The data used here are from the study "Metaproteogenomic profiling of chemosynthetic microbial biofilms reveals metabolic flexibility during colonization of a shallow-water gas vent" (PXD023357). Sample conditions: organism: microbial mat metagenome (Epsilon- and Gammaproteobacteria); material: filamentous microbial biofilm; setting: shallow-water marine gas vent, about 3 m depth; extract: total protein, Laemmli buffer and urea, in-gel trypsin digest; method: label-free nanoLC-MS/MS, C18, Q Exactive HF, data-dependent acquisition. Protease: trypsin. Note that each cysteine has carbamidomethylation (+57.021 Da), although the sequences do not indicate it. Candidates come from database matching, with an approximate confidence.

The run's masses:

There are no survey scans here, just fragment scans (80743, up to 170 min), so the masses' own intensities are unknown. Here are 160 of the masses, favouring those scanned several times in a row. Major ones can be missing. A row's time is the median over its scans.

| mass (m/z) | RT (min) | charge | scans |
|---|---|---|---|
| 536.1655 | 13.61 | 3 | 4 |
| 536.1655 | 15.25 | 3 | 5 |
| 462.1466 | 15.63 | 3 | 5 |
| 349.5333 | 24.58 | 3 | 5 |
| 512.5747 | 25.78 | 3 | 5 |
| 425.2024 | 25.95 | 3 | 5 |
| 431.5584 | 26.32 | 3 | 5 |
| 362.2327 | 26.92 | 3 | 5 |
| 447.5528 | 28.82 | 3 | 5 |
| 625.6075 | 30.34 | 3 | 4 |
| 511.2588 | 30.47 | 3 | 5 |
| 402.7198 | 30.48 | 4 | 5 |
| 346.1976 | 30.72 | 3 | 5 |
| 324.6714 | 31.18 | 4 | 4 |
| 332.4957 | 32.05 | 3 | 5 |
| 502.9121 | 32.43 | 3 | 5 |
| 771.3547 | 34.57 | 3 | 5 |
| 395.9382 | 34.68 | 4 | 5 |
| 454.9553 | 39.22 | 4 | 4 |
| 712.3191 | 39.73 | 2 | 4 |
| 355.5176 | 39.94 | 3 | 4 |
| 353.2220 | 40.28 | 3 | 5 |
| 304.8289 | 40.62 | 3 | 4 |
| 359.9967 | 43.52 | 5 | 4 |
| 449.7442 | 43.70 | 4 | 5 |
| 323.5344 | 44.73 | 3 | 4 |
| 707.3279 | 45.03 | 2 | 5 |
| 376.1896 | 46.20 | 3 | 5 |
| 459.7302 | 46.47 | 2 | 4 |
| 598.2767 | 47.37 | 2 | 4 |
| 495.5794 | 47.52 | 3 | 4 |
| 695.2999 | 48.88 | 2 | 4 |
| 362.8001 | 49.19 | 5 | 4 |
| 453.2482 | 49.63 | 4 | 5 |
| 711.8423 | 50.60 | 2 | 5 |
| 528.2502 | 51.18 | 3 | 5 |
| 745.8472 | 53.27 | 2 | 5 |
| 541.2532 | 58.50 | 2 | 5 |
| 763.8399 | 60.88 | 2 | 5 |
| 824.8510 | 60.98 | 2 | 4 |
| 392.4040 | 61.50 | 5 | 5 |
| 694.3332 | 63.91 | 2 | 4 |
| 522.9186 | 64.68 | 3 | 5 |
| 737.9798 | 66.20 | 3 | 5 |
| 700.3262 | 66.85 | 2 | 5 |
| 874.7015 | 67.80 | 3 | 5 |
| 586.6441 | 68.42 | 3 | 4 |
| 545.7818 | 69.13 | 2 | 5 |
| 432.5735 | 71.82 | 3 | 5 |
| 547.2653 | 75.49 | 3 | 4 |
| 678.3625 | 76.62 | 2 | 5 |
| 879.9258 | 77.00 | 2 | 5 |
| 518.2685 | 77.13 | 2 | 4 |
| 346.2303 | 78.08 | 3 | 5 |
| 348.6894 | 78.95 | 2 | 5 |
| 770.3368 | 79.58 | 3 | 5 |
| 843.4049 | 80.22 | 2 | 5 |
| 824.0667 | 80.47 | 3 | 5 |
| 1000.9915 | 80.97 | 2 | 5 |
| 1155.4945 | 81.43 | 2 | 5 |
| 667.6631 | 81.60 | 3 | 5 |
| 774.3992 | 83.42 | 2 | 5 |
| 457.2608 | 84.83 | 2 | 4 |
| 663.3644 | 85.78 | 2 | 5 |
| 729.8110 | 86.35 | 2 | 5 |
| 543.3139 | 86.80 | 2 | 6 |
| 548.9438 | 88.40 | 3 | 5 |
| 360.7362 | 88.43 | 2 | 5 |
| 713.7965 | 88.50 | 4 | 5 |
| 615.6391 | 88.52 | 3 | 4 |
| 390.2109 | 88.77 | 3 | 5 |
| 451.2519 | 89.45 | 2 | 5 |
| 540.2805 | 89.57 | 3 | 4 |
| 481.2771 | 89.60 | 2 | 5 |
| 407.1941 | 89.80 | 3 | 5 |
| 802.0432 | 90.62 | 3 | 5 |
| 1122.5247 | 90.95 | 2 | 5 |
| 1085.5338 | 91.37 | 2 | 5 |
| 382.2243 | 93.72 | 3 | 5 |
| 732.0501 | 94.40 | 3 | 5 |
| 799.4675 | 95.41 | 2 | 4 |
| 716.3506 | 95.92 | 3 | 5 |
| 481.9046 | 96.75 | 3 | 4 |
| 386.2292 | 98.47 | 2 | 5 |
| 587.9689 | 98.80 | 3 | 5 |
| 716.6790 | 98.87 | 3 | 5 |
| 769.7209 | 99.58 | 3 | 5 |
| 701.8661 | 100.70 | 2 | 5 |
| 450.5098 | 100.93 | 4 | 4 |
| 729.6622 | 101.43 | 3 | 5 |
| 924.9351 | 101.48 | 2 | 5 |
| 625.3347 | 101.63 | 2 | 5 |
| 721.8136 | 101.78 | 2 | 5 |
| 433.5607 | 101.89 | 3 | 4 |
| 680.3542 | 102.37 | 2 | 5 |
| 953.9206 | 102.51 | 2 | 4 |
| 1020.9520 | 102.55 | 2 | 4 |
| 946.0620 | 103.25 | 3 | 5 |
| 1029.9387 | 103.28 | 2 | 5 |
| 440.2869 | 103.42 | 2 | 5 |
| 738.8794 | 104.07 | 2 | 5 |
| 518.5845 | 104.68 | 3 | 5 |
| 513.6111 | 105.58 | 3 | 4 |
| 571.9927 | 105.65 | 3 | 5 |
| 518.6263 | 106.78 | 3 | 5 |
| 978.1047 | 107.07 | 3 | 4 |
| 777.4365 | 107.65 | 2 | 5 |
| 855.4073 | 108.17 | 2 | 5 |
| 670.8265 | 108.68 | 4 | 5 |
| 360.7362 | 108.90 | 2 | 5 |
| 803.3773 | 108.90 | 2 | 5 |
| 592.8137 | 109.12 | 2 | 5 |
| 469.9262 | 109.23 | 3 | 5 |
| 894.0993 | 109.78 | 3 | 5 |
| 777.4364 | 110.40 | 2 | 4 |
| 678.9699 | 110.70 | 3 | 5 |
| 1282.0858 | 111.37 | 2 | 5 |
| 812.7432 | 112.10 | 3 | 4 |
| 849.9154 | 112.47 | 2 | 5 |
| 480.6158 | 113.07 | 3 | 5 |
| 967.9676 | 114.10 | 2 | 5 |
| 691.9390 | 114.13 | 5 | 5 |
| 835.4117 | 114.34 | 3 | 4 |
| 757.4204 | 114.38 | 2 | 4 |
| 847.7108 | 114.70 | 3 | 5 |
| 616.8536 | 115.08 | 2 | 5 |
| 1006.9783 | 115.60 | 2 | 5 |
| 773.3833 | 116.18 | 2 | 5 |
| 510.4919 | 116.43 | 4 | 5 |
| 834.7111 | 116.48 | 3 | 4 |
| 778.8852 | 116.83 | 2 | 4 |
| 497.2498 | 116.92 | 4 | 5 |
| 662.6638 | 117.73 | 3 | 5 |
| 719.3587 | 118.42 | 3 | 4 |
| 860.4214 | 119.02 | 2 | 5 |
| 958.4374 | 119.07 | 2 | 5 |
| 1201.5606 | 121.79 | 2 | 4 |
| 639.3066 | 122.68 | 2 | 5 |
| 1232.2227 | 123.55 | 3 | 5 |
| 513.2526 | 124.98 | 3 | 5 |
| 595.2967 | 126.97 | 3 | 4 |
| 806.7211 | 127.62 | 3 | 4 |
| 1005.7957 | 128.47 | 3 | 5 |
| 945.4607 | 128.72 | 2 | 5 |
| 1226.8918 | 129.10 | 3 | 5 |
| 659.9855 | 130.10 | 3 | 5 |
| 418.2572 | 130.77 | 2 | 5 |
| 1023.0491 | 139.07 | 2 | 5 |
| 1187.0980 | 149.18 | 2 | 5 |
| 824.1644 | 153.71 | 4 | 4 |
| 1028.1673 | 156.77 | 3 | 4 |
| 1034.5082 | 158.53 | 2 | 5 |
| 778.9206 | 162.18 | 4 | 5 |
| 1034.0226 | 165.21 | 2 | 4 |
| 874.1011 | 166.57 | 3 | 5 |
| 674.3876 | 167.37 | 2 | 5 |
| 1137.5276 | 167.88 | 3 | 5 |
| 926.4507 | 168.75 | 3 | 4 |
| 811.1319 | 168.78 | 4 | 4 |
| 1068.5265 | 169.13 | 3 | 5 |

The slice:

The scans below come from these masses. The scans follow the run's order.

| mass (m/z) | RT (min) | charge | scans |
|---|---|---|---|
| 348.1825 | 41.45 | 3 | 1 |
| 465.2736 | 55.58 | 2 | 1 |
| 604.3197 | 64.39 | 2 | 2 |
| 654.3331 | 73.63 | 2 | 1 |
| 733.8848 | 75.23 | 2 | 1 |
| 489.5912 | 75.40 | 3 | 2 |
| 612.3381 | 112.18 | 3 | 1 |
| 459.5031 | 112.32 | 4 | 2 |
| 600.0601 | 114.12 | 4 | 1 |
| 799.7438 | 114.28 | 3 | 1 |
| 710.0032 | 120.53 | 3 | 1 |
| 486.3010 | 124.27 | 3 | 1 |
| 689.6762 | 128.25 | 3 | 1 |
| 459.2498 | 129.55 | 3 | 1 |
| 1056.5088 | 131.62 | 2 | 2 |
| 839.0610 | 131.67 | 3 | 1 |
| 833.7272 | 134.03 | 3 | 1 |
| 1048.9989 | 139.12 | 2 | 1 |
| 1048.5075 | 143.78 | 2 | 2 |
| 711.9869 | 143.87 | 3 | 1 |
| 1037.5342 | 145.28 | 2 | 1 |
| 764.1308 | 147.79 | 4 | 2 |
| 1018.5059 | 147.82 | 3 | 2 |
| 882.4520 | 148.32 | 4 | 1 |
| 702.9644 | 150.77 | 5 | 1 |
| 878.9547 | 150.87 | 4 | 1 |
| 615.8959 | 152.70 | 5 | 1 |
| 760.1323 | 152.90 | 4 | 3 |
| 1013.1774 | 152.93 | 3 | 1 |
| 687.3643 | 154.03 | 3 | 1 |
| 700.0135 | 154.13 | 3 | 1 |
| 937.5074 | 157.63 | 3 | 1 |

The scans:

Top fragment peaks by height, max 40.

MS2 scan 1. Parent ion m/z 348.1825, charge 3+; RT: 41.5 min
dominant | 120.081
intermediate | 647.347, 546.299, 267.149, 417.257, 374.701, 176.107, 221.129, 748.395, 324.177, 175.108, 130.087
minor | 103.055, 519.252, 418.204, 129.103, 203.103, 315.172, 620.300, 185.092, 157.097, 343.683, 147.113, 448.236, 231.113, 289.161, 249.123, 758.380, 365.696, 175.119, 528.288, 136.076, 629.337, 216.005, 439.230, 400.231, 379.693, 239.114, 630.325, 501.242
Ranked matches: {"FFTTENRK": "99%"}
Fragment annotation: 147.113 [y1+] | 417.257 [y3+] | 546.299 [y4+] | 647.347 [y5+] | 324.177 [y5++] | 748.395 [y6+] | 374.701 [y6++] | 448.236 [y7++] | 129.103 [y1-H2O+] | 130.087 [y1-NH3+] | 400.231 [y3-NH3+] | 528.288 [y4-H2O+] | 629.337 [y5-H2O+] | 630.325 [y5-NH3+] | 315.172 [y5-H2O++] | 365.696 [y6-H2O++] | 439.230 [y7-H2O++] | 267.149 [a2+] | 175.108 [internal TT-CO] | 185.092 [internal TT-H2O] | 203.103 [internal TT] | 221.129 [internal FT-CO] | 231.113 [internal FT-H2O] | 249.123 [internal FT] | 501.242 [internal TENR] | 120.081 [imm. F]

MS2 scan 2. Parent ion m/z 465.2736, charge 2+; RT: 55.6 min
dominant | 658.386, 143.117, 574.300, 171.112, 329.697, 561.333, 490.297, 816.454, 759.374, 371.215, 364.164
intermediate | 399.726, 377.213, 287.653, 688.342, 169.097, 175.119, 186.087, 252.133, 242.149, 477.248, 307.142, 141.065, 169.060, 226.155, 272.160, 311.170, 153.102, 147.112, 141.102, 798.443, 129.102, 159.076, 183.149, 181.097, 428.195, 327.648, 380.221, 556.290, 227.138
Ranked matches: {"IGTPAITTR": "98%"}
Fragment annotation: 175.119 [y1+] | 377.213 [y3+] | 490.297 [y4+] | 561.333 [y5+] | 658.386 [y6+] | 329.697 [y6++] | 380.221 [y7++] | 816.454 [y8+] | 171.112 [b2+] | 272.160 [b3+] | 371.215 [y7-H2O++] | 798.443 [y8-H2O+] | 399.726 [y8-H2O++] | 153.102 [b2-H2O+] | 143.117 [a2+] | 141.065 [internal GT-H2O] | 141.102 [internal PA-CO] | 159.076 [internal GT] | 169.097 [internal PA]
Likely co-fragmented peptide: GIANPIGCK (2+, m/z 465.25): 147.112 [y1+] | 242.149 [b3+] | 307.142 [y2+] | 364.164 [y3+] | 477.248 [y4+] | 574.300 [y5+] | 688.342 [y6+] | 759.374 [y7+]

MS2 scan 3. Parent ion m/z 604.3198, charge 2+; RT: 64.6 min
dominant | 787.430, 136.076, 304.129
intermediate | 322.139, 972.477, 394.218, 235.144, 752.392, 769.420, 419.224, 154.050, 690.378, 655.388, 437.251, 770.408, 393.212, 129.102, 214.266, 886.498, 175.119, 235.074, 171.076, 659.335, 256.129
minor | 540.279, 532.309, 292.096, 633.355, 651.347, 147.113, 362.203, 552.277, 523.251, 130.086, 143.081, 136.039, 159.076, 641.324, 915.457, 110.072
Ranked matches: {"ASYVPGTLGNTK": "99%"}
Fragment annotation: 147.113 [y1+] | 362.203 [y3+] | 419.224 [y4+] | 532.309 [y5+] | 633.355 [y6+] | 690.378 [y7+] | 787.430 [y8+] | 394.218 [y8++] | 886.498 [y9+] | 159.076 [b2+] | 322.139 [b3+] | 129.102 [y1-H2O+] | 130.086 [y1-NH3+] | 769.420 [y8-H2O+] | 770.408 [y8-NH3+] | 304.129 [b3-H2O+] | 256.129 [internal PGT] | 540.279 [internal PGTLGN] | 136.076 [imm. Y]

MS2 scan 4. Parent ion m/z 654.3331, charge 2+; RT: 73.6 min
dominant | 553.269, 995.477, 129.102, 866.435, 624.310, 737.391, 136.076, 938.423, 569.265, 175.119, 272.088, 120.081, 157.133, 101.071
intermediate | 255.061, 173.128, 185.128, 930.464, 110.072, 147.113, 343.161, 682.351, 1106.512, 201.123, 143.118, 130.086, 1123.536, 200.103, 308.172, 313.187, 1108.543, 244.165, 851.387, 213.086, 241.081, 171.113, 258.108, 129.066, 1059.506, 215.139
Ranked matches: {"ALQEELASQYR": "99%"}
Fragment annotation: 175.119 [y1+] | 553.269 [y4+] | 624.310 [y5+] | 737.391 [y6+] | 866.435 [y7+] | 995.477 [y8+] | 1123.536 [y9+] | 185.128 [b2+] | 313.187 [b3+] | 1106.512 [y9-NH3+] | 157.133 [a2+] | 258.108 [internal QE] | 101.071 [imm. Q] | 136.076 [imm. Y]

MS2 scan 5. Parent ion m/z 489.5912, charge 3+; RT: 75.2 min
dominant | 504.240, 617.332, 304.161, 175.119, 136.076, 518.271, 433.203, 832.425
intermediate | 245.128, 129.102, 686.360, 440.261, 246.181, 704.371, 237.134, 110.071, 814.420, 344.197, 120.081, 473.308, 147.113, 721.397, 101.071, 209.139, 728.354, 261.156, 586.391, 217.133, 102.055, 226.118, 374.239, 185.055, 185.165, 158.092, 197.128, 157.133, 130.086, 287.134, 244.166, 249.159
Ranked matches: not identified

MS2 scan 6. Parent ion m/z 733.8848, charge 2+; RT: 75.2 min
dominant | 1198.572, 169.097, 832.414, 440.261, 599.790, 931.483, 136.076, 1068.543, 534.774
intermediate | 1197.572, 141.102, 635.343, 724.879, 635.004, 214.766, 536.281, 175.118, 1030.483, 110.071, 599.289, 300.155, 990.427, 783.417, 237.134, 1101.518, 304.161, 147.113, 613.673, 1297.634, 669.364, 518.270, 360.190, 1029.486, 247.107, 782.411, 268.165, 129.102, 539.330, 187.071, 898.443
Ranked matches: no reliable match

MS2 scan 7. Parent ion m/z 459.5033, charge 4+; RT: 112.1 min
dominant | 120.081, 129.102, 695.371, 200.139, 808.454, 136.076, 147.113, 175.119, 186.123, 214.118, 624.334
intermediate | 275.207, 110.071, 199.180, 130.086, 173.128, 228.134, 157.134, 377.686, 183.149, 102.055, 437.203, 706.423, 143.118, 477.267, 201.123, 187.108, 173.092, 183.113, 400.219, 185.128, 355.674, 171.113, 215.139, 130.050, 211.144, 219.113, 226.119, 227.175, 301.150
Ranked matches: {"GKDVETAVNILAFSDKK": "99%"}
Fragment annotation: 147.113 [y1+] | 275.207 [y2+] | 477.267 [y4+] | 624.334 [y5+] | 695.371 [y6+] | 808.454 [y7+] | 186.123 [b2+] | 301.150 [b3+] | 400.219 [b4+] | 129.102 [y1-H2O+] | 130.086 [y1-NH3+] | 187.108 [y3-NH3++] | 102.055 [imm. E] | 120.081 [imm. F]

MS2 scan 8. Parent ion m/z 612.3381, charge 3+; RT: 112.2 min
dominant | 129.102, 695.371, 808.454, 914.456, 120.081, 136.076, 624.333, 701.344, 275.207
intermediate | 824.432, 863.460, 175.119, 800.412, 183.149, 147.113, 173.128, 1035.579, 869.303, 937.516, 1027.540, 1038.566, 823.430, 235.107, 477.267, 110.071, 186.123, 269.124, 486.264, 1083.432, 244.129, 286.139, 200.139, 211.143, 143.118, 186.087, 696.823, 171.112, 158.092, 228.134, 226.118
Same neutral mass as scan 7, in a different charge state and at about the same time. Recurring here: scan 7's b2+, y1+, y2+, y4+, y5+, y6+ and y7+.
Ranked matches: {"GKDVETAVNILAFSDKK": "99%"}
Fragment annotation: 147.113 [y1+] | 275.207 [y2+] | 477.267 [y4+] | 624.333 [y5+] | 695.371 [y6+] | 808.454 [y7+] | 1035.579 [y9+] | 186.123 [b2+] | 701.344 [b7+] | 800.412 [b8+] | 914.456 [b9+] | 1027.540 [b10+] | 129.102 [y1-H2O+] | 143.118 [internal AV-CO] | 171.112 [internal AV] | 200.139 [internal NI-CO] | 228.134 [internal NI] | 235.107 [internal FS] | 244.129 [internal KD] | 120.081 [imm. F]

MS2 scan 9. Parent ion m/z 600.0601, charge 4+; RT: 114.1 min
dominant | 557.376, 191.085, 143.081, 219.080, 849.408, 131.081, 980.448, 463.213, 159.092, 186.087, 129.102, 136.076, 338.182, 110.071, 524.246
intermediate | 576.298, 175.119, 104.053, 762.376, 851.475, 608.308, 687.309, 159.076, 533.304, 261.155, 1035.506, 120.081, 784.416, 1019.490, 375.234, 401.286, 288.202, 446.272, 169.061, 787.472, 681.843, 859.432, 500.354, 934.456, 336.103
Ranked matches: {"SALTGHLMLSTLHTNDATSAISR": "90%"}
Fragment annotation: 175.119 [y1+] | 375.234 [y3+] | 446.272 [y4+] | 533.304 [y5+] | 934.456 [y9+] | 1035.506 [y10+] | 859.432 [y16++] | 159.076 [b2+] | 131.081 [a2+] | 104.053 [imm. M] | 110.071 [imm. H]

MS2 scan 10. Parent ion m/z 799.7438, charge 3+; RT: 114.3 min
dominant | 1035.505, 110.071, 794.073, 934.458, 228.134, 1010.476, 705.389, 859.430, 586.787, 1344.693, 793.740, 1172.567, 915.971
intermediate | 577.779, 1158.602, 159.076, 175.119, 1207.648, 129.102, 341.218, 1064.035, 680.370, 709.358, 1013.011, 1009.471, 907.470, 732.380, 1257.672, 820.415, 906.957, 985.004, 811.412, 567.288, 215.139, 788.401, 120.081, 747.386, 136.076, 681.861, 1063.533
Same neutral mass as scan 9, at another charge and at about the same time. Shared peaks include scan 9's b2+, y1+, y9+, y10+ and y16++.
Ranked matches: {"SALTGHLMLSTLHTNDATSAISR": "99%"}
Fragment annotation: 175.119 [y1+] | 705.389 [y7+] | 820.415 [y8+] | 934.458 [y9+] | 1035.505 [y10+] | 1172.567 [y11+] | 586.787 [y11++] | 859.430 [y16++] | 915.971 [y17++] | 1013.011 [y19++] | 1063.533 [y20++] | 709.358 [y20+++] | 159.076 [b2+] | 567.288 [b6+] | 680.370 [b7+] | 811.412 [b8+] | 681.861 [b13++] | 732.380 [b14++] | 577.779 [y11-H2O++] | 1207.648 [b12-H2O+] | 793.740 [parent-H2O+++] | 794.073 [parent-NH3+++] | 215.139 [internal LT] | 110.071 [imm. H] | 1064.035 [y20++ isotope]

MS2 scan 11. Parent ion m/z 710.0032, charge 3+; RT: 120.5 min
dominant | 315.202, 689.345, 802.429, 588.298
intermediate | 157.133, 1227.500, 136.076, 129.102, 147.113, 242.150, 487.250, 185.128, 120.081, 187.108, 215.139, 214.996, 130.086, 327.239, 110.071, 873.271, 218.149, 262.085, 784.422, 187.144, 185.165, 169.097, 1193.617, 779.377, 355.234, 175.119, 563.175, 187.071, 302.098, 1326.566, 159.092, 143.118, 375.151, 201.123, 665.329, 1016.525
Ranked matches: {"ALGLYM[Oxidation]NM[Oxidation]ADDVLTTGDPAK": "99%"}
Fragment annotation: 147.113 [y1+] | 218.149 [y2+] | 315.202 [y3+] | 487.250 [y5+] | 588.298 [y6+] | 689.345 [y7+] | 802.429 [y8+] | 1016.525 [y10+] | 185.128 [b2+] | 242.150 [b3+] | 355.234 [b4+] | 665.329 [b6+] | 779.377 [b7+] | 1227.500 [b11+] | 1326.566 [b12+] | 129.102 [y1-H2O+] | 130.086 [y1-NH3+] | 201.123 [y2-NH3+] | 784.422 [y8-H2O+] | 157.133 [a2+] | 327.239 [a4+] | 169.097 [internal PA] | 187.071 [internal AD] | 187.144 [internal LT-CO] | 215.139 [internal LT] | 262.085 [internal M[Oxidation]N] | 302.098 [internal ADD] | 375.151 [internal TTGD] | 136.076 [imm. Y]

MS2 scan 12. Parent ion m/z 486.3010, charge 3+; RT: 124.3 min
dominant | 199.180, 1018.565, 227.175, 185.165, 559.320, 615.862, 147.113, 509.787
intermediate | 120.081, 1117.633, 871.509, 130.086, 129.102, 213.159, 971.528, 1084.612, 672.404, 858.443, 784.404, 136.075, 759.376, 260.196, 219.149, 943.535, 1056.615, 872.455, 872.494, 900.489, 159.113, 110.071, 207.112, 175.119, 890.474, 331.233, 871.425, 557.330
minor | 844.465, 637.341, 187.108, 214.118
Ranked matches: {"ILIVFGTRPEAIK": "99%"}
Fragment annotation: 147.113 [y1+] | 260.196 [y2+] | 331.233 [y3+] | 557.330 [y5+] | 1018.565 [y9+] | 509.787 [y9++] | 1117.633 [y10+] | 559.320 [y10++] | 615.862 [y11++] | 672.404 [y12++] | 227.175 [b2+] | 129.102 [y1-H2O+] | 130.086 [y1-NH3+] | 199.180 [a2+] | 185.165 [internal IV-CO] | 213.159 [internal IV] | 120.081 [imm. F]

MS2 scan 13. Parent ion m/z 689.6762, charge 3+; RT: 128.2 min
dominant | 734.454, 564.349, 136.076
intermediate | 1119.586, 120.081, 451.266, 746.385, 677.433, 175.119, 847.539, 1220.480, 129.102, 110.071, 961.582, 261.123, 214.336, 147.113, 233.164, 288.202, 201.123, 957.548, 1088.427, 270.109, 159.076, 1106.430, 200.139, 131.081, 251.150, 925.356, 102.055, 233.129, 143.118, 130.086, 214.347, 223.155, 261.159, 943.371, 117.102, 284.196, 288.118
Ranked matches: {"ASEAGEHSSSYNLGLLYLR": "99%"}
Fragment annotation: 175.119 [y1+] | 288.202 [y2+] | 451.266 [y3+] | 564.349 [y4+] | 677.433 [y5+] | 734.454 [y6+] | 847.539 [y7+] | 961.582 [y8+] | 159.076 [b2+] | 288.118 [b3+] | 943.371 [b10+] | 1106.430 [b11+] | 1220.480 [b12+] | 270.109 [b3-H2O+] | 925.356 [b10-H2O+] | 1088.427 [b11-H2O+] | 131.081 [a2+] | 284.196 [internal LGL] | 102.055 [imm. E] | 110.071 [imm. H] | 136.076 [imm. Y]

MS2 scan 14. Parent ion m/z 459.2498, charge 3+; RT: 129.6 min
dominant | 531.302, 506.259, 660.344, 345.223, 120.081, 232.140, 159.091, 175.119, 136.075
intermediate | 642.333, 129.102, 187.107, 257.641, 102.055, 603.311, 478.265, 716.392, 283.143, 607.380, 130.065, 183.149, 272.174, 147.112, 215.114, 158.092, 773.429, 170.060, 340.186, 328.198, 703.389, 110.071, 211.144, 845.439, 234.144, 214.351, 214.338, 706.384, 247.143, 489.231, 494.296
Ranked matches: {"KVDYPLEWLGR": "99%"}
Fragment annotation: 175.119 [y1+] | 232.140 [y2+] | 345.223 [y3+] | 531.302 [y4+] | 660.344 [y5+] | 773.429 [y6+] | 506.259 [b4+] | 603.311 [b5+] | 716.392 [b6+] | 845.439 [b7+] | 158.092 [y1-NH3+] | 215.114 [y2-NH3+] | 328.198 [y3-NH3+] | 257.641 [y4-NH3++] | 642.333 [y5-H2O+] | 211.144 [b2-NH3+] | 489.231 [b4-NH3+] | 478.265 [a4+] | 340.186 [internal PLE] | 102.055 [imm. E] | 136.075 [imm. Y] | 159.091 [imm. W]

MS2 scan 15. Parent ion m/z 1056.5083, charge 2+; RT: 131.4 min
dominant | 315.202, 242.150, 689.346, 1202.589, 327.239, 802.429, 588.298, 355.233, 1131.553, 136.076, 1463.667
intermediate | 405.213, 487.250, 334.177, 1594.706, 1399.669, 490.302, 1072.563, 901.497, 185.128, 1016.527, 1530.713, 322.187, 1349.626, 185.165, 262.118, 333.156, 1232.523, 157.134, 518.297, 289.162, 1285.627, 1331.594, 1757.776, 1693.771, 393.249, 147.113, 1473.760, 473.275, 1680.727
Compared with scan 11, the neutral mass is about 15.99 Da lighter. Recurring here: that scan's b4+, y1+, y3+, y5+, y6+, y7+, y8+ and y10+.
Ranked matches: {"ALGLYMNM[Oxidation]ADDVLTTGDPAK": "99%"}
Fragment annotation: 147.113 [y1+] | 315.202 [y3+] | 487.250 [y5+] | 588.298 [y6+] | 689.346 [y7+] | 802.429 [y8+] | 901.497 [y9+] | 1016.527 [y10+] | 1131.553 [y11+] | 1202.589 [y12+] | 1349.626 [y13+] | 1463.667 [y14+] | 1594.706 [y15+] | 1757.776 [y16+] | 185.128 [b2+] | 242.150 [b3+] | 355.233 [b4+] | 518.297 [b5+] | 1285.627 [y13-CH4SO+] | 1399.669 [y14-CH4SO+] | 1530.713 [y15-CH4SO+] | 1693.771 [y16-CH4SO+] | 157.134 [a2+] | 327.239 [a4+] | 490.302 [a5+] | 334.177 [internal GLY] | 136.076 [imm. Y]

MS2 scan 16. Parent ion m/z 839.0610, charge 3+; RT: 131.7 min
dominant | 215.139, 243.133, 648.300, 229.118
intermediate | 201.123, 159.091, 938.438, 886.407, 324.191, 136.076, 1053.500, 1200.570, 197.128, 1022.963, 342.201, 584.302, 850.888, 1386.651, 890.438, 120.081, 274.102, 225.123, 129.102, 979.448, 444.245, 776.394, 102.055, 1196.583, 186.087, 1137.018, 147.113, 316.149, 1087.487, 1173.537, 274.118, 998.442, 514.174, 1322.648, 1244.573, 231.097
Ranked matches: {"EIVT[Formyl]SWANAEWFYNKPEM[Oxidation]QK": "85%"}
Fragment annotation: 147.113 [y1+] | 648.300 [y5+] | 776.394 [y6+] | 890.438 [y7+] | 1053.500 [y8+] | 1200.570 [y9+] | 1386.651 [y10+] | 850.888 [y13++] | 886.407 [y14++] | 979.448 [y15++] | 1022.963 [y16++] | 1087.487 [y17++] | 1137.018 [y18++] | 243.133 [b2+] | 342.201 [b3+] | 129.102 [y1-H2O+] | 584.302 [y5-CH4SO+] | 1322.648 [y10-CH4SO+] | 225.123 [b2-H2O+] | 324.191 [b3-H2O+] | 102.055 [a1+] | 215.139 [a2+] | 186.087 [internal AN] | 201.123 [internal VT[Formyl]-CO] | 229.118 [internal VT[Formyl]] | 274.118 [internal SW] | 316.149 [internal VT[Formyl]S] | 120.081 [imm. F] | 136.076 [imm. Y] | 159.091 [imm. W]

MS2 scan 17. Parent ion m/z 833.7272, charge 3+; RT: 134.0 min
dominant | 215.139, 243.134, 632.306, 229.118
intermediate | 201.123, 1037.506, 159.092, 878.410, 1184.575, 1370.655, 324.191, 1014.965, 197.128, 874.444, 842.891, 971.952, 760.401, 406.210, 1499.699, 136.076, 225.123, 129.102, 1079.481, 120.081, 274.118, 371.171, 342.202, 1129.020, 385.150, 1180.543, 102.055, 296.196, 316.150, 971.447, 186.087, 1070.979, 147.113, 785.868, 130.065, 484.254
Against scan 16, this peptide measures about 16.00 Da lighter. Recurring here: that scan's b2+, b3+ and y1+. Shifted by that mass: scan 16's y5+ to 632.306, y6+ to 760.401, y7+ to 874.444, y8+ to 1037.506, y9+ to 1184.575.
Ranked matches: {"EIVT[Formyl]SWANAEWFYNKPEMQK": "85%"}
Fragment annotation: 147.113 [y1+] | 406.210 [y3+] | 632.306 [y5+] | 760.401 [y6+] | 874.444 [y7+] | 1037.506 [y8+] | 1184.575 [y9+] | 1370.655 [y10+] | 1499.699 [y11+] | 785.868 [y12++] | 842.891 [y13++] | 878.410 [y14++] | 971.447 [y15++] | 1014.965 [y16++] | 1079.481 [y17++] | 1129.020 [y18++] | 243.134 [b2+] | 342.202 [b3+] | 129.102 [y1-H2O+] | 1070.979 [y17-NH3++] | 225.123 [b2-H2O+] | 324.191 [b3-H2O+] | 102.055 [a1+] | 215.139 [a2+] | 186.087 [internal AN] | 201.123 [internal VT[Formyl]-CO] | 229.118 [internal VT[Formyl]] | 274.118 [internal SW] | 316.150 [internal VT[Formyl]S] | 120.081 [imm. F] | 136.076 [imm. Y] | 159.092 [imm. W] | 971.952 [y15++ isotope]

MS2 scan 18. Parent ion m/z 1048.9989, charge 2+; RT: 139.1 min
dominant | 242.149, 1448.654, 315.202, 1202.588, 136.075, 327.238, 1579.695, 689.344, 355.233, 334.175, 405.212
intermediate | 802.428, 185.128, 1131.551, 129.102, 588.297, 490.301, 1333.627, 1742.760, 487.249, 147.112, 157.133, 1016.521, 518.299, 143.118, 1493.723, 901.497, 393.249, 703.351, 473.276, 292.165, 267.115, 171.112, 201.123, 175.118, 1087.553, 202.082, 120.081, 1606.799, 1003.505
Against scan 15, the neutral mass is about 15.02 Da lighter. Recurring here: scan 15's y5+, y6+, y7+, y8+, y9+, y10+, y11+ and y12+. Shifted by that mass: that scan's y14+ to 1448.654, y15+ to 1579.695, y16+ to 1742.760.
Ranked matches: {"ALGLYMN[Deamidated]MADDVLTTGDPAK": "99%"}
Fragment annotation: 147.112 [y1+] | 315.202 [y3+] | 487.249 [y5+] | 588.297 [y6+] | 689.344 [y7+] | 802.428 [y8+] | 901.497 [y9+] | 1016.521 [y10+] | 1131.551 [y11+] | 1202.588 [y12+] | 1333.627 [y13+] | 1448.654 [y14+] | 1579.695 [y15+] | 1742.760 [y16+] | 185.128 [b2+] | 242.149 [b3+] | 355.233 [b4+] | 518.299 [b5+] | 129.102 [y1-H2O+] | 201.123 [y2-NH3+] | 157.133 [a2+] | 327.238 [a4+] | 490.301 [a5+] | 143.118 [internal LG-CO] | 171.112 [internal LG] | 334.175 [internal GLY] | 136.075 [imm. Y]

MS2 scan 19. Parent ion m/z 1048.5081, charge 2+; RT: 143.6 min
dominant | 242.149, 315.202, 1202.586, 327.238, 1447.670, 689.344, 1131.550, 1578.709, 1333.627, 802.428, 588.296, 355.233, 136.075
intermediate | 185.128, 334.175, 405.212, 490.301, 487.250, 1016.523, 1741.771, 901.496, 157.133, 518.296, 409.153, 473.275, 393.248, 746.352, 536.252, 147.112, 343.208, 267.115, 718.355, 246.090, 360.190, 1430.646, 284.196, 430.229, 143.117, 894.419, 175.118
Compared with scan 18, the neutral mass is about 0.98 Da lighter. Recurring here: scan 18's y6+, y7+, y8+, y9+, y10+, y11+, y12+ and y13+. Moved by the same mass: that scan's y14+ to 1447.670, y15+ to 1578.709, y16+ to 1741.771.
Ranked matches: {"ALGLYMNMADDVLTTGDPAK": "99%"}
Fragment annotation: 147.112 [y1+] | 315.202 [y3+] | 430.229 [y4+] | 487.250 [y5+] | 588.296 [y6+] | 689.344 [y7+] | 802.428 [y8+] | 901.496 [y9+] | 1016.523 [y10+] | 1131.550 [y11+] | 1202.586 [y12+] | 1333.627 [y13+] | 1447.670 [y14+] | 1578.709 [y15+] | 1741.771 [y16+] | 185.128 [b2+] | 242.149 [b3+] | 355.233 [b4+] | 518.296 [b5+] | 894.419 [b8+] | 1430.646 [y14-NH3+] | 746.352 [b7-NH3+] | 157.133 [a2+] | 327.238 [a4+] | 490.301 [a5+] | 246.090 [internal MN] | 284.196 [internal LGL] | 334.175 [internal GLY] | 409.153 [internal YMN] | 136.075 [imm. Y]

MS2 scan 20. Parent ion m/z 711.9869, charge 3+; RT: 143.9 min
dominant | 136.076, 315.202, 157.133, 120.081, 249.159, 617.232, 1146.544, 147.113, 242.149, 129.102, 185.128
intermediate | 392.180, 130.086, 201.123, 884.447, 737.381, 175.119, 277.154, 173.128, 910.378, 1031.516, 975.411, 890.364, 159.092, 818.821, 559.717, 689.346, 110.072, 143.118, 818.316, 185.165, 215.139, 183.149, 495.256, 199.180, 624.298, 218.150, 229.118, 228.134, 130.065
Ranked matches: {"ALGLYMNMADDVLTTGDPAK with a calcium ion in place of two protons (+37.947 Da) (unlocalised)": "40%"}
Fragment annotation: 147.113 [y1+] | 218.150 [y2+] | 315.202 [y3+] | 689.346 [y7+] | 890.364 [y16++] | 975.411 [y18++] | 185.128 [b2+] | 242.149 [b3+] | 129.102 [y1-H2O+] | 130.086 [y1-NH3+] | 201.123 [y2-NH3+] | 157.133 [a2+] | 215.139 [internal LT] | 249.159 [internal LY-CO] | 277.154 [internal LY] | 136.076 [imm. Y]

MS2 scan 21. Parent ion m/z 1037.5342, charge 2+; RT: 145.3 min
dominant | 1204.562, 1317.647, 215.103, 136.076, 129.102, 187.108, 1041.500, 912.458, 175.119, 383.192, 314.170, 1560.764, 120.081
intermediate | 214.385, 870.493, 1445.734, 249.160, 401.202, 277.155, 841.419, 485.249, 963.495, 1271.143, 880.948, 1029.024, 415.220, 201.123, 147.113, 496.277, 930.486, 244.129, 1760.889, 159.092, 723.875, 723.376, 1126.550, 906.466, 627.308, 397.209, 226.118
Ranked matches: {"DVVSLDKLYEANLEYFR": "90%"}
Fragment annotation: 175.119 [y1+] | 485.249 [y3+] | 841.419 [y6+] | 912.458 [y7+] | 1041.500 [y8+] | 1204.562 [y9+] | 1317.647 [y10+] | 1445.734 [y11+] | 723.376 [y11++] | 1560.764 [y12+] | 1760.889 [y14+] | 880.948 [y14++] | 930.486 [y15++] | 215.103 [b2+] | 314.170 [b3+] | 401.202 [b4+] | 870.493 [b8+] | 383.192 [b4-H2O+] | 496.277 [b5-H2O+] | 187.108 [a2+] | 1029.024 [parent-NH3++] | 201.123 [internal SL] | 244.129 [internal DK] | 249.160 [internal LY-CO] | 277.155 [internal LY] | 415.220 [internal VSLD] | 120.081 [imm. F] | 136.076 [imm. Y] | 723.875 [y11++ isotope]

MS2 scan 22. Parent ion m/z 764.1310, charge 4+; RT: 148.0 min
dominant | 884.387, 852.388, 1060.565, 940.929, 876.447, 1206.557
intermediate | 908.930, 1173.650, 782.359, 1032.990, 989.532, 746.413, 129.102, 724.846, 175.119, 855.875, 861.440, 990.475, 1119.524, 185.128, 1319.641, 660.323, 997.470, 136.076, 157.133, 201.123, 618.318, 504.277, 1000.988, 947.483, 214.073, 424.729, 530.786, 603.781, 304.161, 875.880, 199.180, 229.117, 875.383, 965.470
Ranked matches: {"YKDLQDIIAILGM[Oxidation]DELSEEDKNTVER": "98%"}
Fragment annotation: 175.119 [y1+] | 304.161 [y2+] | 504.277 [y4+] | 618.318 [y5+] | 746.413 [y6+] | 861.440 [y7+] | 990.475 [y8+] | 1119.524 [y9+] | 1206.557 [y10+] | 603.781 [y10++] | 1319.641 [y11+] | 660.323 [y11++] | 724.846 [y12++] | 782.359 [y13++] | 855.875 [y14++] | 884.387 [y15++] | 940.929 [y16++] | 997.470 [y17++] | 1032.990 [y18++] | 876.447 [b7+] | 989.532 [b8+] | 1060.565 [b9+] | 530.786 [b9++] | 1173.650 [b10+] | 852.388 [y15-CH4SO++] | 875.383 [y15-H2O++] | 875.880 [y15-NH3++] | 908.930 [y16-CH4SO++] | 965.470 [y17-CH4SO++] | 1000.988 [y18-CH4SO++] | 157.133 [internal IA-CO] | 185.128 [internal IA] | 201.123 [internal LS] | 229.117 [internal DL] | 136.076 [imm. Y]

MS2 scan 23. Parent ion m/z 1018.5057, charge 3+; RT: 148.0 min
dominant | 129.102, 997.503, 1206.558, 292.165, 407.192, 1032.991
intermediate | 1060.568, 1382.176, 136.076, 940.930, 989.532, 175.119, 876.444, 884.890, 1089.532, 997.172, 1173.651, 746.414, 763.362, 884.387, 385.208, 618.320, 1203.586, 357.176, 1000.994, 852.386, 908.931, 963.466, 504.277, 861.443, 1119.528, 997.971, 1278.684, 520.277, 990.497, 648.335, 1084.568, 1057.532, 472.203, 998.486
The same neutral mass as scan 22, in a different charge state and at about the same time. Recurring here: scan 22's y5+, y6+, y7+, y9+, y10+, y15++, y16++ and y18++.
Ranked matches: {"YKDLQDIIAILGM[Oxidation]DELSEEDKNTVER": "99%"}
Fragment annotation: 175.119 [y1+] | 504.277 [y4+] | 618.320 [y5+] | 746.414 [y6+] | 861.443 [y7+] | 1119.528 [y9+] | 1206.558 [y10+] | 884.387 [y15++] | 940.930 [y16++] | 1032.991 [y18++] | 1089.532 [y19++] | 1203.586 [y21++] | 292.165 [b2+] | 407.192 [b3+] | 520.277 [b4+] | 648.335 [b5+] | 763.362 [b6+] | 876.444 [b7+] | 989.532 [b8+] | 1060.568 [b9+] | 1173.651 [b10+] | 852.386 [y15-CH4SO++] | 908.931 [y16-CH4SO++] | 1000.994 [y18-CH4SO++] | 1057.532 [y19-CH4SO++] | 997.172 [parent-CH4SO+++] | 357.176 [internal DLQ] | 472.203 [internal DLQD] | 136.076 [imm. Y] | 884.890 [y15++ isotope] | 997.503 [parent-CH4SO+++ isotope]

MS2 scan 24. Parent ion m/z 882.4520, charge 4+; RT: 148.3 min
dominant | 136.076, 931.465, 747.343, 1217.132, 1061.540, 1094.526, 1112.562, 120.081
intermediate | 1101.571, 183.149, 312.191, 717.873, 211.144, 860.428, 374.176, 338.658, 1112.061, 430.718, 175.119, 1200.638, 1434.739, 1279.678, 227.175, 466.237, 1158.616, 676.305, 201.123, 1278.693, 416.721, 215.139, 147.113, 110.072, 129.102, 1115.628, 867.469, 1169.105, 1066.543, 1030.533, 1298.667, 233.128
Ranked matches: {"RASVDM[Oxidation]AIAYPITPQSEVMHLVGDIYAQGHIK": "90%"}
Fragment annotation: 147.113 [y1+] | 1101.571 [y10+] | 1200.638 [y11+] | 1061.540 [y19++] | 1112.061 [y20++] | 1217.132 [y22++] | 1298.667 [y23++] | 676.305 [b6+] | 338.658 [b6++] | 747.343 [b7+] | 374.176 [b7++] | 860.428 [b8+] | 430.718 [b8++] | 931.465 [b9+] | 466.237 [b9++] | 1094.526 [b10+] | 129.102 [y1-H2O+] | 867.469 [b9-CH4SO+] | 1030.533 [b10-CH4SO+] | 183.149 [internal PI-CO] | 211.144 [internal PI] | 215.139 [internal IT] | 312.191 [internal PIT] | 110.072 [imm. H] | 136.076 [imm. Y] | 1112.562 [y20++ isotope]

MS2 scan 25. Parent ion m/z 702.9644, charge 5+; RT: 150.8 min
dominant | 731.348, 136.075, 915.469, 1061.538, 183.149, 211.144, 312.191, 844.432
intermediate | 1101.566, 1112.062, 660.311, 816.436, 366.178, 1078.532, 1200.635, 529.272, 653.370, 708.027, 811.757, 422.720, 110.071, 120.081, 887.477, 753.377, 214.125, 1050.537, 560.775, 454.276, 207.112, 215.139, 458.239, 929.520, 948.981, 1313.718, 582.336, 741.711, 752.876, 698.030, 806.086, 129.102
Compared with scan 24, this peptide measures about 15.99 Da lighter. The peaks in common include scan 24's y10+, y11+, y19++ and y20++. Moved by the same mass, divided by the ion's charge: scan 24's b6+ to 660.311, b7+ to 731.348, b7++ to 366.178, b8+ to 844.432, b8++ to 422.720.
Ranked matches: {"RASVDMAIAYPITPQSEVMHLVGDIYAQGHIK": "99%"}
Fragment annotation: 454.276 [y4+] | 582.336 [y5+] | 653.370 [y6+] | 816.436 [y7+] | 929.520 [y8+] | 1101.566 [y10+] | 1200.635 [y11+] | 1313.718 [y12+] | 948.981 [y17++] | 1061.538 [y19++] | 708.027 [y19+++] | 1112.062 [y20++] | 741.711 [y20+++] | 811.757 [y22+++] | 529.272 [b5+] | 660.311 [b6+] | 731.348 [b7+] | 366.178 [b7++] | 844.432 [b8+] | 422.720 [b8++] | 915.469 [b9+] | 458.239 [b9++] | 1078.532 [b10+] | 129.102 [y1-H2O+] | 887.477 [a9+] | 1050.537 [a10+] | 183.149 [internal PI-CO] | 211.144 [internal PI] | 215.139 [internal IT] | 312.191 [internal PIT] | 110.071 [imm. H] | 136.075 [imm. Y]

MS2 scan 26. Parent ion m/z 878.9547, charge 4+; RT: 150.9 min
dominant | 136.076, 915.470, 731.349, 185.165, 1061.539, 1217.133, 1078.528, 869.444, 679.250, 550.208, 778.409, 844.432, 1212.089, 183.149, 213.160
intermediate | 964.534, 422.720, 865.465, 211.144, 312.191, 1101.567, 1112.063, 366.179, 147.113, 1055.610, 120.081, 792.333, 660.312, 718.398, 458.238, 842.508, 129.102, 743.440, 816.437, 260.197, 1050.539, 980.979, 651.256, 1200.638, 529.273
Ranked matches: {"RASVDMAIAYPITPQSEVMHLVGDIYAQGHIK via the M+2 peak": "90%"}
Fragment annotation: 147.113 [y1+] | 260.197 [y2+] | 816.437 [y7+] | 1101.567 [y10+] | 1200.638 [y11+] | 1061.539 [y19++] | 1112.063 [y20++] | 1217.133 [y22++] | 529.273 [b5+] | 660.312 [b6+] | 731.349 [b7+] | 366.179 [b7++] | 844.432 [b8+] | 422.720 [b8++] | 915.470 [b9+] | 458.238 [b9++] | 1078.528 [b10+] | 129.102 [y1-H2O+] | 1050.539 [a10+] | 183.149 [internal PI-CO] | 185.165 [internal LV-CO] | 211.144 [internal PI] | 213.160 [internal LV] | 312.191 [internal PIT] | 136.076 [imm. Y]

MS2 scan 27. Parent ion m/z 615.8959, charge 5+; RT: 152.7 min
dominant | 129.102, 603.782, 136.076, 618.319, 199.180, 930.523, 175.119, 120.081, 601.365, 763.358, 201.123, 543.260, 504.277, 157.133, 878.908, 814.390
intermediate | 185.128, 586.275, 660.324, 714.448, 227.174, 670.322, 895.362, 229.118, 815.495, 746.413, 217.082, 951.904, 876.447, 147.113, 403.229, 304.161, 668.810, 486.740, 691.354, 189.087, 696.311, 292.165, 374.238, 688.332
Against scan 23, this peptide measures about 21.95 Da heavier. Recurring here: scan 23's b2+, b6+, b7+, y1+, y4+, y5+ and y6+. Moved by the same mass, divided by the ion's charge: that scan's y15++ to 895.362, y16++ to 951.904.
Ranked matches: {"YKDLQDIIAILGMDELSEEDKNTVER with a calcium ion in place of two protons (+37.947 Da) (unlocalised)": "90%"}
Fragment annotation: 175.119 [y1+] | 304.161 [y2+] | 403.229 [y3+] | 504.277 [y4+] | 618.319 [y5+] | 746.413 [y6+] | 603.782 [y10++] | 660.324 [y11++] | 895.362 [y15++] | 951.904 [y16++] | 696.311 [y18+++] | 292.165 [b2+] | 763.358 [b6+] | 876.447 [b7+] | 814.390 [b14++] | 878.908 [b15++] | 486.740 [y8-H2O++] | 157.133 [internal IA-CO] | 185.128 [internal IA] | 189.087 [internal SE-CO] | 199.180 [internal II-CO] | 201.123 [internal LS] | 217.082 [internal SE] | 227.174 [internal II] | 229.118 [internal DL] | 136.076 [imm. Y]

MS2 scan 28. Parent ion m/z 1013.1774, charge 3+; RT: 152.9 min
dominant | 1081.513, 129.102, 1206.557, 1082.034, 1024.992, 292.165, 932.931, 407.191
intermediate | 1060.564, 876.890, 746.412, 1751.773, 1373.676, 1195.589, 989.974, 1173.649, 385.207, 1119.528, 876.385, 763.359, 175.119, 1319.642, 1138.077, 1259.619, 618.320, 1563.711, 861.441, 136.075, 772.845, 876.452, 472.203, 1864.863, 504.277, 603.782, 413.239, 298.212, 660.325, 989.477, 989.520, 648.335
Relative to scan 22, the neutral mass is about 15.98 Da lighter. Recurring here: that scan's y5+, y6+, y7+, y9+, y10+, y10++, y11+ and y11++. Shifted by that mass, divided by the ion's charge: scan 22's y15++ to 876.385, y16++ to 932.931, y17++ to 989.477, y18++ to 1024.992.
Ranked matches: {"YKDLQDIIAILGMDELSEEDKNTVER": "99%"}
Fragment annotation: 175.119 [y1+] | 504.277 [y4+] | 618.320 [y5+] | 746.412 [y6+] | 861.441 [y7+] | 1119.528 [y9+] | 1206.557 [y10+] | 603.782 [y10++] | 1319.642 [y11+] | 660.325 [y11++] | 1563.711 [y13+] | 1751.773 [y15+] | 876.385 [y15++] | 1864.863 [y16+] | 932.931 [y16++] | 989.477 [y17++] | 1024.992 [y18++] | 1138.077 [y20++] | 1195.589 [y21++] | 1259.619 [y22++] | 1373.676 [y24++] | 292.165 [b2+] | 407.191 [b3+] | 648.335 [b5+] | 763.359 [b6+] | 876.452 [b7+] | 989.520 [b8+] | 1060.564 [b9+] | 1173.649 [b10+] | 298.212 [internal IIA] | 413.239 [internal DIIA] | 472.203 [internal DLQD] | 136.075 [imm. Y] | 876.890 [y15++ isotope] | 989.974 [y17++ isotope]

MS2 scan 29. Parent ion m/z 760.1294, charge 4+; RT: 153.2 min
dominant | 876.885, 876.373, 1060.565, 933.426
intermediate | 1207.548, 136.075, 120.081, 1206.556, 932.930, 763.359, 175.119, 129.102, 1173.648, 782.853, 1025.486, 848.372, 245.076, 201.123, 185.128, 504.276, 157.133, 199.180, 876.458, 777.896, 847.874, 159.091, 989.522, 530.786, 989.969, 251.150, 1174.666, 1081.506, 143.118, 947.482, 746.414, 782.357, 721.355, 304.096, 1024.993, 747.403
Same neutral mass as scan 28, in a different charge state and at about the same time. Recurring here: scan 28's b9+, b10+, y1+, y4+, y6+, y10+, y16++ and y18++.
Ranked matches: {"YKDLQDIIAILGMDELSEEDKNTVER": "90%"}
Fragment annotation: 175.119 [y1+] | 504.276 [y4+] | 746.414 [y6+] | 1206.556 [y10+] | 782.357 [y13++] | 847.874 [y14++] | 932.930 [y16++] | 1024.993 [y18++] | 721.355 [y19+++] | 763.359 [b6+] | 989.522 [b8+] | 1060.565 [b9+] | 530.786 [b9++] | 1173.648 [b10+] | 304.096 [internal GMD] | 136.075 [imm. Y] | 782.853 [y13++ isotope] | 848.372 [y14++ isotope] | 933.426 [y16++ isotope] | 1025.486 [y18++ isotope]

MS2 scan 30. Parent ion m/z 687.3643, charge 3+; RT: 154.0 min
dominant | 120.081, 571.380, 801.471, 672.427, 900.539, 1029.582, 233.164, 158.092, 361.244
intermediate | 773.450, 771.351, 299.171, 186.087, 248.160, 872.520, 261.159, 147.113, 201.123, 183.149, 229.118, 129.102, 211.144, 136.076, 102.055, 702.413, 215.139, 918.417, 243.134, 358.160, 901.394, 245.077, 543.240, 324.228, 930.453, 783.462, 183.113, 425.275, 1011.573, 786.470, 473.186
Ranked matches: {"NALDELDFLEVETPIITK": "99%"}
Fragment annotation: 147.113 [y1+] | 248.160 [y2+] | 361.244 [y3+] | 571.380 [y5+] | 672.427 [y6+] | 801.471 [y7+] | 900.539 [y8+] | 1029.582 [y9+] | 186.087 [b2+] | 299.171 [b3+] | 543.240 [b5+] | 771.351 [b7+] | 918.417 [b8+] | 129.102 [y1-H2O+] | 783.462 [y7-H2O+] | 1011.573 [y9-H2O+] | 901.394 [b8-NH3+] | 158.092 [a2+] | 183.149 [internal PI-CO] | 201.123 [internal LD-CO] | 211.144 [internal PI] | 215.139 [internal IT] | 229.118 [internal LD] | 233.164 [internal FL-CO] | 243.134 [internal EL] | 245.077 [internal DE] | 261.159 [internal FL] | 324.228 [internal PII] | 358.160 [internal LDE] | 425.275 [internal TPII] | 473.186 [internal DELD] | 102.055 [imm. E] | 120.081 [imm. F]

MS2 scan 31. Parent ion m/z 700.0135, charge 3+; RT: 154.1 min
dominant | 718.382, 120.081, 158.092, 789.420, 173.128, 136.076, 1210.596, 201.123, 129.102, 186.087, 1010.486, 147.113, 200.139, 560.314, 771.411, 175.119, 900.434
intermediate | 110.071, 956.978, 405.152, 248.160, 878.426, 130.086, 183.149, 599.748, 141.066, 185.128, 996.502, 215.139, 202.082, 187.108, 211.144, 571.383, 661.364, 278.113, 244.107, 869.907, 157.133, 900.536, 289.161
Ranked matches: {"NALDELDFLEVETPIITK + a calcium ion in place of two protons (+37.947 Da) (site open)": "40%"}
Fragment annotation: 147.113 [y1+] | 248.160 [y2+] | 571.383 [y5+] | 900.536 [y8+] | 900.434 [y15++] | 956.978 [y16++] | 186.087 [b2+] | 129.102 [y1-H2O+] | 130.086 [y1-NH3+] | 158.092 [a2+] | 120.081 [imm. F]

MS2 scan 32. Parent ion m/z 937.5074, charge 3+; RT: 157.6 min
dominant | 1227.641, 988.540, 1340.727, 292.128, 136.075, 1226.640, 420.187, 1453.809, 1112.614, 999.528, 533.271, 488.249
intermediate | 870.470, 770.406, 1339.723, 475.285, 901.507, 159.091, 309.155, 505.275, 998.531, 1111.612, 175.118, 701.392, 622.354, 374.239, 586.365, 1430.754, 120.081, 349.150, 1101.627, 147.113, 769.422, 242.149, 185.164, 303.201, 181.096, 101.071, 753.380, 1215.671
Ranked matches: {"VLETNNVPTIWITNNISSIDNAIIR": "90%"}
Fragment annotation: 175.118 [y1+] | 586.365 [y5+] | 701.392 [y6+] | 901.507 [y8+] | 988.540 [y9+] | 1101.627 [y10+] | 1215.671 [y11+] | 1430.754 [y13+] | 770.406 [b7+] | 1226.640 [y22-NH3++] | 753.380 [b7-NH3+] | 185.164 [a2+] | 159.091 [imm. W]

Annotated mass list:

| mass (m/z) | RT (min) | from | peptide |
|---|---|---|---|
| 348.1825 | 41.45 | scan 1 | FFTTENRK |
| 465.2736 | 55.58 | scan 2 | IGTPAITTR |
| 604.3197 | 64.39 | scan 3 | ASYVPGTLGNTK |
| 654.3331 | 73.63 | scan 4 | ALQEELASQYR |
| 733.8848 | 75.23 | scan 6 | no label |
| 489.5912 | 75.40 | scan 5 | no label |
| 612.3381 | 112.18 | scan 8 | GKDVETAVNILAFSDKK |
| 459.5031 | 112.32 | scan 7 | GKDVETAVNILAFSDKK |
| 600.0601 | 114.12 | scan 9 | SALTGHLMLSTLHTNDATSAISR |
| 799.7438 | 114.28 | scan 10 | SALTGHLMLSTLHTNDATSAISR |
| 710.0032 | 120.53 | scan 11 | ALGLYM[Oxidation]NM[Oxidation]ADDVLTTGDPAK |
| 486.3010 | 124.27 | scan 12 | ILIVFGTRPEAIK |
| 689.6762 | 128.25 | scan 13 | ASEAGEHSSSYNLGLLYLR |
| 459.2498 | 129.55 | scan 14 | KVDYPLEWLGR |
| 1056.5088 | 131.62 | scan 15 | ALGLYMNM[Oxidation]ADDVLTTGDPAK |
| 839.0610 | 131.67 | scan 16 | EIVT[Formyl]SWANAEWFYNKPEM[Oxidation]QK |
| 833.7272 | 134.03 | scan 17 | EIVT[Formyl]SWANAEWFYNKPEMQK |
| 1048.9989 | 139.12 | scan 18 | ALGLYMN[Deamidated]MADDVLTTGDPAK |
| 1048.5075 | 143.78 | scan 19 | ALGLYMNMADDVLTTGDPAK |
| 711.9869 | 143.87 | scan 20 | ALGLYMNMADDVLTTGDPAK + a calcium ion in place of two protons (+37.947 Da) (site open) (only a guess) |
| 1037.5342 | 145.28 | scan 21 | DVVSLDKLYEANLEYFR |
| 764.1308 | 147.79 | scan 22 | YKDLQDIIAILGM[Oxidation]DELSEEDKNTVER |
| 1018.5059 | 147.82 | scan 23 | YKDLQDIIAILGM[Oxidation]DELSEEDKNTVER |
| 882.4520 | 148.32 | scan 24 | RASVDM[Oxidation]AIAYPITPQSEVMHLVGDIYAQGHIK |
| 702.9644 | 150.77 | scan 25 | RASVDMAIAYPITPQSEVMHLVGDIYAQGHIK |
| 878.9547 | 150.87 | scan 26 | RASVDMAIAYPITPQSEVMHLVGDIYAQGHIK via the M+2 peak |
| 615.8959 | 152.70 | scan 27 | YKDLQDIIAILGMDELSEEDKNTVER with a calcium ion in place of two protons (+37.947 Da); the site is not settled |
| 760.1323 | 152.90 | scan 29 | YKDLQDIIAILGMDELSEEDKNTVER |
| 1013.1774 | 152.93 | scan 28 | YKDLQDIIAILGMDELSEEDKNTVER |
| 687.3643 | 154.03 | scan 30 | NALDELDFLEVETPIITK |
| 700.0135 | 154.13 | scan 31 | NALDELDFLEVETPIITK with a calcium ion in place of two protons (+37.947 Da); the site is not settled (only a guess) |
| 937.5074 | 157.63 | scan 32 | VLETNNVPTIWITNNISSIDNAIIR |